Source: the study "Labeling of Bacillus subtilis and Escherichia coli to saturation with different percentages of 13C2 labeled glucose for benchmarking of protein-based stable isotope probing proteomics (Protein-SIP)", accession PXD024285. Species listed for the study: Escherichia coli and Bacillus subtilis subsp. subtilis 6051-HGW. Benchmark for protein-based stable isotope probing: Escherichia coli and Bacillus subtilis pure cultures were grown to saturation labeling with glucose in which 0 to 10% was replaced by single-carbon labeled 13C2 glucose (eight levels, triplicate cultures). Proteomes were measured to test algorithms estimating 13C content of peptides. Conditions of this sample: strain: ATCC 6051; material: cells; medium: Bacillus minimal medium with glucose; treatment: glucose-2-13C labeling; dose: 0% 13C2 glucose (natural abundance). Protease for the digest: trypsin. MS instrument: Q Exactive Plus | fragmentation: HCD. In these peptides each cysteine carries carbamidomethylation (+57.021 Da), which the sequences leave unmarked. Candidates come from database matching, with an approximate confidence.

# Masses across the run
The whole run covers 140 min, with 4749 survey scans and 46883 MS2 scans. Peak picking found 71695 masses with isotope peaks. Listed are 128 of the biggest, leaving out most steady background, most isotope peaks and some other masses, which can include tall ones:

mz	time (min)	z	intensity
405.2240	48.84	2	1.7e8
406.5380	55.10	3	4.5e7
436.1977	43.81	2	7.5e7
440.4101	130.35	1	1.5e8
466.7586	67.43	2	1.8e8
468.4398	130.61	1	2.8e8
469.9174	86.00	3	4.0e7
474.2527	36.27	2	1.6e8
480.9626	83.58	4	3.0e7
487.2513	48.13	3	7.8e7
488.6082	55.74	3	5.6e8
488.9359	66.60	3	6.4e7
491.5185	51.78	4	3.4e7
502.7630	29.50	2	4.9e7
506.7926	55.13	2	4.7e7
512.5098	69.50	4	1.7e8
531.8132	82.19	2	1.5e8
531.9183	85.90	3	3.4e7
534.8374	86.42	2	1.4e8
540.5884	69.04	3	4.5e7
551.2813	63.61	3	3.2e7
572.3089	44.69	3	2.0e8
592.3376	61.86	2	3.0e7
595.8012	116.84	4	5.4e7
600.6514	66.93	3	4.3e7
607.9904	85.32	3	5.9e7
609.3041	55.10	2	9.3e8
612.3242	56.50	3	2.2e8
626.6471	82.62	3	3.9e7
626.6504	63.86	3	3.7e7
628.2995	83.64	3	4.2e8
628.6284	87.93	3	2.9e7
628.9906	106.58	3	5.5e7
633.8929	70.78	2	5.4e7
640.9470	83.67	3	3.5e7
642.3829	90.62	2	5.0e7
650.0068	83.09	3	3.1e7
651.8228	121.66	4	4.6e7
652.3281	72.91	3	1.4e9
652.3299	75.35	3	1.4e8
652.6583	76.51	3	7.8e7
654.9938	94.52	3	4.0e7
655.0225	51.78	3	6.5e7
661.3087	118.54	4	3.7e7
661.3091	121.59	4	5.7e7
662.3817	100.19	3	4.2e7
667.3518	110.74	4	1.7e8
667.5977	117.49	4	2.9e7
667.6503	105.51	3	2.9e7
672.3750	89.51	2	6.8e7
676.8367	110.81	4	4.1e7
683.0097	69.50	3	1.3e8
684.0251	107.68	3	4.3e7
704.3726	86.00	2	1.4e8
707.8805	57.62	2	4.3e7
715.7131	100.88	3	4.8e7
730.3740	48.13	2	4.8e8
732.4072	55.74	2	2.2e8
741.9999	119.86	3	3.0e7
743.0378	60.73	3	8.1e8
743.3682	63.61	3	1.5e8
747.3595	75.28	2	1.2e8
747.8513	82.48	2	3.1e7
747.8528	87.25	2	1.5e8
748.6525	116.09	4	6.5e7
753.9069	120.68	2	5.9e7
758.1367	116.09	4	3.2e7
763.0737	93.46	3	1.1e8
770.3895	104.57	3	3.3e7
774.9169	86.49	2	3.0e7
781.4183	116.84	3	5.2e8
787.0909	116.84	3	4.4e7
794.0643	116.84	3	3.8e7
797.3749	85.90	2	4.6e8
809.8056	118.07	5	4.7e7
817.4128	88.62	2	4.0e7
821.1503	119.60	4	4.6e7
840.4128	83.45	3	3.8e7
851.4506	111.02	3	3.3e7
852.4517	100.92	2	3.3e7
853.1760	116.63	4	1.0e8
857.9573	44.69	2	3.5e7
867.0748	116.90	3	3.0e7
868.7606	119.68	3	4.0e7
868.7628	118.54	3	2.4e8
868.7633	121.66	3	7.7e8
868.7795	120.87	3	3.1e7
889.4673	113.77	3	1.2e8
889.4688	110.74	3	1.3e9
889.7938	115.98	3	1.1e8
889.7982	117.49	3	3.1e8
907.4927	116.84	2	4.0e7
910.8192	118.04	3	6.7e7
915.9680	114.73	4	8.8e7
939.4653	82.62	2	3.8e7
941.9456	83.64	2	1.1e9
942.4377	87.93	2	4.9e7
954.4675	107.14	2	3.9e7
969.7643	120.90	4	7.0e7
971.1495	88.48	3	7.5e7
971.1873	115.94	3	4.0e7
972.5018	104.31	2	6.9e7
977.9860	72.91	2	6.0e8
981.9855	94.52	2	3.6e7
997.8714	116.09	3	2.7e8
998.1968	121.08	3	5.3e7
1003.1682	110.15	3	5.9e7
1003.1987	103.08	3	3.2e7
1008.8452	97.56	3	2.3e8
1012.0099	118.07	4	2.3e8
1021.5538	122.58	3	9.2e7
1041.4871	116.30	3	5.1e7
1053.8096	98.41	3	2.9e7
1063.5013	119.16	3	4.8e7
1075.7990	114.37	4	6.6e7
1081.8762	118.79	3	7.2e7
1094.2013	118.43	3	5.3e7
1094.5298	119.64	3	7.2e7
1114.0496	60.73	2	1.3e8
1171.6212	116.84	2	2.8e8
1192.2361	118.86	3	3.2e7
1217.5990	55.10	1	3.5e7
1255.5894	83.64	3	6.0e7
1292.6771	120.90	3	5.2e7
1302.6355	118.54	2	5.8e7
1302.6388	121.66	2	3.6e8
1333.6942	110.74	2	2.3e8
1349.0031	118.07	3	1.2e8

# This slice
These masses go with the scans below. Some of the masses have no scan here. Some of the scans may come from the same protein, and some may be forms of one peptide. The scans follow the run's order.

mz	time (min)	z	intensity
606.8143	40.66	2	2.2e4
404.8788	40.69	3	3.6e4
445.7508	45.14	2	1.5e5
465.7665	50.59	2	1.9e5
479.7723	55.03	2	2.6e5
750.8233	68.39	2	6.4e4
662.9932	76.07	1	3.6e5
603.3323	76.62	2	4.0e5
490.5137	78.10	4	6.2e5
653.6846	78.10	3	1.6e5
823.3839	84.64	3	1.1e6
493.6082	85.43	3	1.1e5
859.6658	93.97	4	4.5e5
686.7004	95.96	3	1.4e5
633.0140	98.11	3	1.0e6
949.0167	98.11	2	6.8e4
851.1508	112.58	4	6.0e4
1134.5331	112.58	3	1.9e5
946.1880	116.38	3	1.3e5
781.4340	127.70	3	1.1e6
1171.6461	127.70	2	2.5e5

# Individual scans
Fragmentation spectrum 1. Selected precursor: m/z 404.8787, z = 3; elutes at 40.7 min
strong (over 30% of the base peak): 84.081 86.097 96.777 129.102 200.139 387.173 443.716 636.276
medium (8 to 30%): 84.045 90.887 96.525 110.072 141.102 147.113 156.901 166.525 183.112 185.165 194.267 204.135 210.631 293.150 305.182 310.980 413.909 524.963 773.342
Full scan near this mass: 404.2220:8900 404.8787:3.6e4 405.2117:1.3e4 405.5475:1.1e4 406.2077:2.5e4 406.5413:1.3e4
Fragment ions:
ion	m/z
immonium E-H2O	84.045
immonium K-NH3	84.081
immonium L/I	86.097
immonium H	110.072
y1-H2O	129.102
y1	147.113
a2	200.139
y2	204.135
y3	305.182
y7 2+	387.173
y8 2+	443.716
y6	636.276
y7	773.342
First choice: NLVLHDSETGK (prob. 99%)
From: 2-oxoglutarate dehydrogenase E1 component (odhA, P23129)

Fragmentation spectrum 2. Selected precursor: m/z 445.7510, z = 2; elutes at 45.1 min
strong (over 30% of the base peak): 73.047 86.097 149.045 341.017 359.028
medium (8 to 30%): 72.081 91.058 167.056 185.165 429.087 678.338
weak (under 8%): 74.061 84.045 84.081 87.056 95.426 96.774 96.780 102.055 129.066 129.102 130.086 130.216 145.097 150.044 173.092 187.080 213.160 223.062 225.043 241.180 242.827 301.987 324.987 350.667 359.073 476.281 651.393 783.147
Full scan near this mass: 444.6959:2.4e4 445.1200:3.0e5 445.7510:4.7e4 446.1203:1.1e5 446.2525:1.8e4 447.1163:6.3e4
Fragment ions: no ion series assigned
First choice: no reliable match

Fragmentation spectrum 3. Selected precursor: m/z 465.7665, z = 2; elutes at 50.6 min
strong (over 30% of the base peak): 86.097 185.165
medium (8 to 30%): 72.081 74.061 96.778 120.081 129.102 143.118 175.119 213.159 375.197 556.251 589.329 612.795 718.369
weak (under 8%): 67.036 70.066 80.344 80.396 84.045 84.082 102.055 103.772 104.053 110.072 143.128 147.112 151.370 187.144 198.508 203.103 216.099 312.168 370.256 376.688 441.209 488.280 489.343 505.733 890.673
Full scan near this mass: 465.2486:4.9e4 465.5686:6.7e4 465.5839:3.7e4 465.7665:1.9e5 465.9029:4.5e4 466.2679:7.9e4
Fragment ions:
ion	m/z
immonium V	72.081
immonium T	74.061
immonium E-H2O	84.045
immonium L/I	86.097
immonium E	102.055
y1	175.119
a2	185.165
b2	213.159
y3	375.197
y4	488.280
y5	589.329
y6	718.369
First choice: LVETLAER (prob. 99%)
From: Dihydroneopterin aldolase (folB, P28823)

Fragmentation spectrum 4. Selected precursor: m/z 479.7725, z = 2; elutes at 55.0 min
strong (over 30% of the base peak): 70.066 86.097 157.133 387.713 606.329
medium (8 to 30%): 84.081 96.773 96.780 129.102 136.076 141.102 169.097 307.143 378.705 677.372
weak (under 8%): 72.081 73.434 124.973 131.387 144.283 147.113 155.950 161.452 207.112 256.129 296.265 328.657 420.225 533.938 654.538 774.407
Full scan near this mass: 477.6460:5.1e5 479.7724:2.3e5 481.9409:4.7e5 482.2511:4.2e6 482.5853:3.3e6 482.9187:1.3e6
Fragment ions:
ion	m/z
immonium P	70.066
immonium V	72.081
immonium K-NH3	84.081
immonium L/I	86.097
y1-H2O	129.102
int. PA-CO	141.102
y1	147.113
a2	157.133
int. PA	169.097
int. PAS	256.129
y2	307.143
y7-H2O 2+	378.705
y7 2+	387.713
y3	420.225
y5	606.329
y6	677.372
y7	774.407
First choice: AIPASVICK (prob. 99%)
From: 2-oxoglutarate dehydrogenase E1 component (odhA, P23129)

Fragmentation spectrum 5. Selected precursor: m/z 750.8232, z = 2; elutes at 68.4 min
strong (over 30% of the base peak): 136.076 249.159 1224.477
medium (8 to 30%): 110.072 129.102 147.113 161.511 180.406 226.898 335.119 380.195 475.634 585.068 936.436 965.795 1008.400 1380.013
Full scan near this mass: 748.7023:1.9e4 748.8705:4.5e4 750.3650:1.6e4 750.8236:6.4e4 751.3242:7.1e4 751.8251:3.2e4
Fragment ions:
ion	m/z
y1-H2O	129.102
immonium Y	136.076
y1	147.113
a2	249.159
y8	1008.400
y10	1224.477
First choice: LYSEDDMEELEK (prob. 90%)
From: HTH-type transcriptional regulator YfmP (yfmP, O06474)

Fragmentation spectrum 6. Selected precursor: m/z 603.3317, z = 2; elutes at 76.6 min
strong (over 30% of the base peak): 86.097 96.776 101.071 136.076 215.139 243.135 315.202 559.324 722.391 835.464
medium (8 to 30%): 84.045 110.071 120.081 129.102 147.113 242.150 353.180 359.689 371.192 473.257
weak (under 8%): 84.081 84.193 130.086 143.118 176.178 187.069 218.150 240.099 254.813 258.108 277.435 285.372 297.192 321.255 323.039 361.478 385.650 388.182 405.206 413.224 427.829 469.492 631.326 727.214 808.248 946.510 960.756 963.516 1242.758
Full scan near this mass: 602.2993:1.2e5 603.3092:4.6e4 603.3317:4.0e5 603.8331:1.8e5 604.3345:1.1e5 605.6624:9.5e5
Fragment ions:
ion	m/z
immonium E-H2O	84.045
immonium K-NH3	84.081
immonium L/I	86.097
immonium Q	101.071
immonium F	120.081
y1-H2O	129.102
y1-NH3	130.086
immonium Y	136.076
y1	147.113
a2	215.139
y2	218.150
int. EQ-H2O	240.099
int. QL	242.150
b2	243.135
int. EQ	258.108
y3-H2O	297.192
y3	315.202
b3-H2O	353.180
b3	371.192
y5	559.324
y6	722.391
y7	835.464
y8-NH3	946.510
First choice: IEQLYPFPAK (prob. 99%)
From: 2-oxoglutarate dehydrogenase E1 component (odhA, P23129)

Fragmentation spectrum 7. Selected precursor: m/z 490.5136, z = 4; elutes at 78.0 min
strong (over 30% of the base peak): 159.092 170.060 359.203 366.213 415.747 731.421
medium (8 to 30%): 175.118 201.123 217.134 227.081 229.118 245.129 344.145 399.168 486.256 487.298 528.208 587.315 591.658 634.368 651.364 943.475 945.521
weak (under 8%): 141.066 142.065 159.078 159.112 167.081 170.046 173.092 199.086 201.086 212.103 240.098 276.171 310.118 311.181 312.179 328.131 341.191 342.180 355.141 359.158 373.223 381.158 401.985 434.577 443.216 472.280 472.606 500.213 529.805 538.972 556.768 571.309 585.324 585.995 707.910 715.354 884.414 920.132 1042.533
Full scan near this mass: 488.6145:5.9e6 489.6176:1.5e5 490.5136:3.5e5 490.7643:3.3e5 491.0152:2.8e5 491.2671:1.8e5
Fragment ions:
ion	m/z
int. GT-H2O	141.066
int. GT	159.078
immonium W	159.092
int. TA	173.092
y1	175.118
int. AE	201.086
int. DI-CO	201.123
int. DI	229.118
y2-NH3	245.129
int. FK	276.171
y3-H2O	341.191
y3-NH3	342.180
int. DID	344.145
int. GTAE	359.158
y3	359.203
y6 2+	366.213
int. PFK	373.223
y7 2+	415.747
y11 3+	434.577
int. DIDV	443.216
y12 3+	472.280
parent-NH3 4+	486.256
y4	487.298
y9 2+	529.805
y14 3+	538.972
b10-NH3 2+	556.768
y10 2+	587.315
y16 3+	591.658
y5	634.368
y11 2+	651.364
y12 2+	707.910
y6	731.421
b8-NH3	884.414
y8	945.521
First choice: WGTAELKDIDVPFKPSR (prob. 99%)
From: Aconitate hydratase A (citB, P09339)

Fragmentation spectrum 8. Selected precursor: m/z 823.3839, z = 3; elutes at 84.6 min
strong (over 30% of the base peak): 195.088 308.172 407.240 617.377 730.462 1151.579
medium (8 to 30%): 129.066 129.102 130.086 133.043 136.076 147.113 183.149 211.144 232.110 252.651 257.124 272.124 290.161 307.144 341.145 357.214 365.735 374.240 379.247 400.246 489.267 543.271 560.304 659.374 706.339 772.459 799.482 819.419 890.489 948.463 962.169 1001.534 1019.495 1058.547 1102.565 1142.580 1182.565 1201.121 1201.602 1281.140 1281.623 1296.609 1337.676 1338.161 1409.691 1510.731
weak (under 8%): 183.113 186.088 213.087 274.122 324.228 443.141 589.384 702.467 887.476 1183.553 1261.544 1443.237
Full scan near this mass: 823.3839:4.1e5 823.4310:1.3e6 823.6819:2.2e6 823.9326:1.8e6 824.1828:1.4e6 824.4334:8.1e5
Fragment ions:
ion	m/z
b2	129.066
y1-H2O	129.102
y1-NH3	130.086
immonium C(cam)	133.043
immonium Y	136.076
y1	147.113
b3	257.124
y2	307.144
b4-NH3	341.145
y4	543.271
y5	706.339
y6	819.419
y7	948.463
y8	1019.495
y9	1182.565
y10	1296.609
y11	1409.691
y12	1510.731
First choice: AGQTDDLEQTINYAELYHVCK (prob. 99%)
From: Dihydroneopterin aldolase (folB, P28823)
Probable co-eluting peptide: HGIVPIICVGETLEEREAGKTNDLVADQVK (4+, m/z 823.43): b2 195.088, b3 308.172, y3 374.240, b4 407.240, y4 489.267, y5 560.304, b6 617.377, y6 659.374, b7 730.462, y7 772.459, b8 890.489, y9 1001.534

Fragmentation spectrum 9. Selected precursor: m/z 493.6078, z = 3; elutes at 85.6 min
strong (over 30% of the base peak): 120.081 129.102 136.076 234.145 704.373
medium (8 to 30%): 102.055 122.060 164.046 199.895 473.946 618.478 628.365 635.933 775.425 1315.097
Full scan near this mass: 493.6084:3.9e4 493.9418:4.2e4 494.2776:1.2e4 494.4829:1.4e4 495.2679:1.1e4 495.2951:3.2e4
Fragment ions:
ion	m/z
immonium E	102.055
immonium F	120.081
y1-H2O	129.102
y2	234.145
y6	704.373
b7	775.425
First choice: FKVDLTAELDLSK (prob. 60%)
From: Dihydroneopterin aldolase (folB, P28823), if the peptide is right

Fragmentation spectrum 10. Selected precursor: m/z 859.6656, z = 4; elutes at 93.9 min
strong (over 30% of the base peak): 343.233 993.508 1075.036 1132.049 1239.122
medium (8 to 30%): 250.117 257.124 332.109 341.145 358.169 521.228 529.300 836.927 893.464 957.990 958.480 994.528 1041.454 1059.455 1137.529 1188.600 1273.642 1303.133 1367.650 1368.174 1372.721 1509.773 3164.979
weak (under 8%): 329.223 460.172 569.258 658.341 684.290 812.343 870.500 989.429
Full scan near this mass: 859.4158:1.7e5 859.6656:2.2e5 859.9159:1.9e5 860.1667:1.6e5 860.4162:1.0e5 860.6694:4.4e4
Fragment ions:
ion	m/z
b3	257.124
int. TDD	332.109
b4-NH3	341.145
y3	343.233
b4	358.169
y5	529.300
y6	658.341
b7-NH3	684.290
b8-H2O	812.343
y14 2+	836.927
y8	870.500
y15 2+	893.464
y16 2+	957.990
y17 2+	993.508
b10-H2O	1041.454
b10	1059.455
y18 2+	1075.036
y19 2+	1132.049
y20 2+	1188.600
y21 2+	1239.122
y11	1273.642
y22 2+	1303.133
y23 2+	1367.650
y12	1372.721
y13	1509.773
First choice: AGQTDDLEQTINYAELYHVCKDIVEGEPVK with an M+1 precursor (prob. 99%)
From: Dihydroneopterin aldolase (folB, P28823)

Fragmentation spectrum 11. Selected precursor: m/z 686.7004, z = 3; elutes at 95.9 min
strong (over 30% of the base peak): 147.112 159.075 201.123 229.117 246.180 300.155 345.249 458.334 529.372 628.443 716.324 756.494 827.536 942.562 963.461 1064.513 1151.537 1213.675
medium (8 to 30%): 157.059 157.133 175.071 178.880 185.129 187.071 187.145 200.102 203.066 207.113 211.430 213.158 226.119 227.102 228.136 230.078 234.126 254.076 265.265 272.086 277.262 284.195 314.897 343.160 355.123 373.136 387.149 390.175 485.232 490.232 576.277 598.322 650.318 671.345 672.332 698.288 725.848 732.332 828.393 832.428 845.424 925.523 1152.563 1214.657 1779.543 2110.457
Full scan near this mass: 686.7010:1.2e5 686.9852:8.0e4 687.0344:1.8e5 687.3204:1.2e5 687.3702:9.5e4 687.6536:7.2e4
Fragment ions: no ion series assigned
First choice: no peptide assigned

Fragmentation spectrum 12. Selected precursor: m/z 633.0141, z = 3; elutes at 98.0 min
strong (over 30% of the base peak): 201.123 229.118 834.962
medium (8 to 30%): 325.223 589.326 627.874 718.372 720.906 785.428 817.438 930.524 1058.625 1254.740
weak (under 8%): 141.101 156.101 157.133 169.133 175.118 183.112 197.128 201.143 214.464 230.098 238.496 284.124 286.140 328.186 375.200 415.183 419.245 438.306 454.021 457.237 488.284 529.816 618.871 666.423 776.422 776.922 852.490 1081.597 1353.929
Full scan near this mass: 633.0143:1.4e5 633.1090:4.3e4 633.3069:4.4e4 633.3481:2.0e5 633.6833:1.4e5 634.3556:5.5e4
Against scan 3, the neutral mass is about 966.50 Da heavier. The peaks in common include scan 3's y1, y3, y4, y5 and y6.
Fragment ions:
ion	m/z
int. PV-CO	169.133
y1	175.118
int. PV	197.128
a2	201.123
b2	229.118
int. GEP	284.124
int. VEG	286.140
int. PVK	325.223
b3	328.186
y3	375.200
int. VEGE	415.183
int. PVKL	438.306
y4	488.284
y9 2+	529.816
y5	589.326
y11-H2O 2+	618.871
y11 2+	627.874
y6	718.372
y13 2+	720.906
y14-H2O 2+	776.422
y14-NH3 2+	776.922
y14 2+	785.428
y7	817.438
y15 2+	834.962
y8	930.524
y9	1058.625
y11	1254.740
First choice: DIVEGEPVKLVETLAER (prob. 99%)
From: Dihydroneopterin aldolase (folB, P28823)

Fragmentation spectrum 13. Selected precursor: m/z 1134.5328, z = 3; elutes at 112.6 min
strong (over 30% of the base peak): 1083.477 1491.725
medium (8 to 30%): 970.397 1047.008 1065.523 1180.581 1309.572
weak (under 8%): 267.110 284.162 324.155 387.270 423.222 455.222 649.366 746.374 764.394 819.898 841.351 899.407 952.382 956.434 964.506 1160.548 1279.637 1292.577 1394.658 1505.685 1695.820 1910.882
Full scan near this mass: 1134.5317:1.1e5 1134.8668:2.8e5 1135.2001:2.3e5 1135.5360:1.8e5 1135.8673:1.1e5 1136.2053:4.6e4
Fragment ions:
ion	m/z
b2	267.110
int. PVS	284.162
int. PEP	324.155
y3	387.270
int. PEPV	423.222
int. PVSNG	455.222
y5	649.366
y13 2+	746.374
y6	764.394
y14 2+	819.898
b7	841.351
b8-H2O	952.382
y8	964.506
b8	970.397
y19 2+	1047.008
b9	1083.477
y10	1180.581
y11	1279.637
b11	1309.572
y12	1394.658
y13	1491.725
b13	1505.685
y15	1695.820
b17	1910.882
First choice: EHTACEIELPEPVSNGFPDVDTSIDFDVLR (prob. 99%)
From: 2-oxoglutarate dehydrogenase E1 component (odhA, P23129)

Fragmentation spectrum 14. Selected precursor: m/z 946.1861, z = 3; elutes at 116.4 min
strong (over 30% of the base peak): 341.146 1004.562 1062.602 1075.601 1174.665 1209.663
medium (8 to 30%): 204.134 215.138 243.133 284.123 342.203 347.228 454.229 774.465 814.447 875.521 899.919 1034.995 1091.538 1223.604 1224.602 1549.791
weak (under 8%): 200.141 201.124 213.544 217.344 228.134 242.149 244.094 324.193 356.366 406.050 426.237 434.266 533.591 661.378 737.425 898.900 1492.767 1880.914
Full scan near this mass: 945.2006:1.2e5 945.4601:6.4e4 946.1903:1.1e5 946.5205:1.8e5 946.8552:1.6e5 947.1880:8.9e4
Fragment ions:
ion	m/z
int. LN-CO	200.141
b2	201.124
int. TL	215.138
int. LN	228.134
int. GDA	244.094
int. PGE	284.123
int. PGEG	341.146
y3	347.228
y4	434.266
int. PGEGI	454.229
y6	661.378
y14 2+	737.425
y7	774.465
y16 2+	814.447
y8	875.521
y9	1004.562
b11	1062.602
y10	1075.601
y11	1174.665
b12	1209.663
b15	1492.767
b16	1549.791
First choice: SLAILIHGDAAFPGEGIVAETLNLSSLK (prob. 99%)
From: 2-oxoglutarate dehydrogenase E1 component (odhA, P23129)

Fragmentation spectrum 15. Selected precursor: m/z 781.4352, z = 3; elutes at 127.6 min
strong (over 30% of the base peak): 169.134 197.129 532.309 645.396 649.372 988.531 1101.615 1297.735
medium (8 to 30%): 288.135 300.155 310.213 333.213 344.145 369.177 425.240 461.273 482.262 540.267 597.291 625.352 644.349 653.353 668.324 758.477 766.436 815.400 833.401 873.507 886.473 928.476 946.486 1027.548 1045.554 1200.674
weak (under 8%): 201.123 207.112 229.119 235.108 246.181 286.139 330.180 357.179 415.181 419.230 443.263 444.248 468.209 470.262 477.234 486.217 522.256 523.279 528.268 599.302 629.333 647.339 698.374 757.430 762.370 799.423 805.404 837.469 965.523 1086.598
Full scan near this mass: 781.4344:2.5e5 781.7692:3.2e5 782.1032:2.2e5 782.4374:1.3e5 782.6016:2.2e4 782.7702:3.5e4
Fragment ions:
ion	m/z
int. VP-CO	169.134
int. VP	197.129
int. SI	201.123
a2	207.112
int. LD	229.119
b2	235.108
y2	246.181
int. GLD	286.139
int. IEG	300.155
int. LVP	310.213
b3-H2O	330.180
y3	333.213
int. LDD	344.145
int. GLDA	357.179
int. EGLD	415.181
int. PVLD	425.240
y4-H2O	443.263
y4-NH3	444.248
y4	461.273
b4	477.234
y5	532.309
int. PVLDD	540.267
b6-H2O	629.333
y6	645.396
b6	647.339
y12 2+	649.372
int. PVLDDI	653.353
y7	758.477
b7	762.370
a8	805.404
b8-H2O	815.400
b8	833.401
y8	873.507
b9-H2O	928.476
b9	946.486
y9	988.531
b10-H2O	1027.548
b10	1045.554
y10	1101.615
y11	1200.674
y12	1297.735
First choice: FSIEGLDALVPVLDDIIAQSVK (prob. 99%)
From: 2-oxoglutarate dehydrogenase E1 component (odhA, P23129)
Probable co-eluting peptide: GTFIIDPDGVIQTVEINAGGIGR (3+, m/z 781.42): b4 419.230, y7 644.349, y8 757.430, y9 886.473

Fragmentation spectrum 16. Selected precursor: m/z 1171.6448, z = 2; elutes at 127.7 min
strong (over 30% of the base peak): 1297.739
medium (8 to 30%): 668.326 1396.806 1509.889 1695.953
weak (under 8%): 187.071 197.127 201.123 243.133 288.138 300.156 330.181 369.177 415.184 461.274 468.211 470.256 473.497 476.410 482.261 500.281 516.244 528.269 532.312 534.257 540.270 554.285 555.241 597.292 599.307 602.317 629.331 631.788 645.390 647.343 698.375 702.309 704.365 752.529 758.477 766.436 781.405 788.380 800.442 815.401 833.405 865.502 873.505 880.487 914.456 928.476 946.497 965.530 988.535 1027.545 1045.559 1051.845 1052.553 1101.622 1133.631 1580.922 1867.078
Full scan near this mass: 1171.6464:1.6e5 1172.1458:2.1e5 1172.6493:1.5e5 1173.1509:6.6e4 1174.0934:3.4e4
Same neutral mass as scan 15, in a different charge state and at about the same time. Recurring here: scan 15's y4, y5, y6, y7, y8, y9, y10 and y12.
Fragment ions:
ion	m/z
int. EG	187.071
int. VP	197.127
int. SI	201.123
int. IE	243.133
int. IEG	300.156
b3-H2O	330.181
int. EGLD	415.184
y4	461.274
b5-H2O	516.244
y5	532.312
b5	534.257
int. PVLDD	540.270
b6-H2O	629.331
y6	645.390
b6	647.343
y7	758.477
b8-H2O	815.401
b8	833.405
y8	873.505
b9-H2O	928.476
b9	946.497
y9	988.535
b10-H2O	1027.545
b10	1045.559
y10	1101.622
y12	1297.739
y13	1396.806
y14	1509.889
y15	1580.922
y16	1695.953
First choice: FSIEGLDALVPVLDDIIAQSVK (prob. 99%)
From: 2-oxoglutarate dehydrogenase E1 component (odhA, P23129)

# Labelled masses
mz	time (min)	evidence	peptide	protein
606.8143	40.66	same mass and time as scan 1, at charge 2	NLVLHDSETGK	odhA
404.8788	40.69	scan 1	NLVLHDSETGK	odhA
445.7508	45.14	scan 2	unassigned	-
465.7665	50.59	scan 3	LVETLAER	folB
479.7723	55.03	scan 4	AIPASVICK	odhA
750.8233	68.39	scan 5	LYSEDDMEELEK	yfmP
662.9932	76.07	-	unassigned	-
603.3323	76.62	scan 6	IEQLYPFPAK	odhA
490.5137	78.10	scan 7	WGTAELKDIDVPFKPSR	citB
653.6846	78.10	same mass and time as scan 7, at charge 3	WGTAELKDIDVPFKPSR	citB
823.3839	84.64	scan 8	AGQTDDLEQTINYAELYHVCK	folB
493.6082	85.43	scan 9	FKVDLTAELDLSK (uncertain)	folB, if the peptide is right
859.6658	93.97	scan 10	AGQTDDLEQTINYAELYHVCKDIVEGEPVK with an M+1 precursor	folB
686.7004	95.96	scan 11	unassigned	-
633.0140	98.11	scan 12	DIVEGEPVKLVETLAER	folB
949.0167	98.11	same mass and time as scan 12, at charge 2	DIVEGEPVKLVETLAER	folB
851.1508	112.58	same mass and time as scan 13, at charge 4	EHTACEIELPEPVSNGFPDVDTSIDFDVLR	odhA
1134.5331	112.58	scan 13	EHTACEIELPEPVSNGFPDVDTSIDFDVLR	odhA
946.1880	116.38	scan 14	SLAILIHGDAAFPGEGIVAETLNLSSLK	odhA
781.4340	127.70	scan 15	FSIEGLDALVPVLDDIIAQSVK	odhA
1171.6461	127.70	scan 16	FSIEGLDALVPVLDDIIAQSVK	odhA

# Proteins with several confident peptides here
- Scans 1, 4, 6, 13, 14, 15 and 16: 6 peptides of 2-oxoglutarate dehydrogenase E1 component (odhA, P23129). These scans cover residues 122-130, 215-236, 355-382, 530-559, 631-641 and 855-864 of its 944 residues.
- Scans 3, 8, 10 and 12: 4 peptides of Dihydroneopterin aldolase (folB, P28823). These scans cover residues 41-78 of its 120 residues. Scan 9 may belong here too.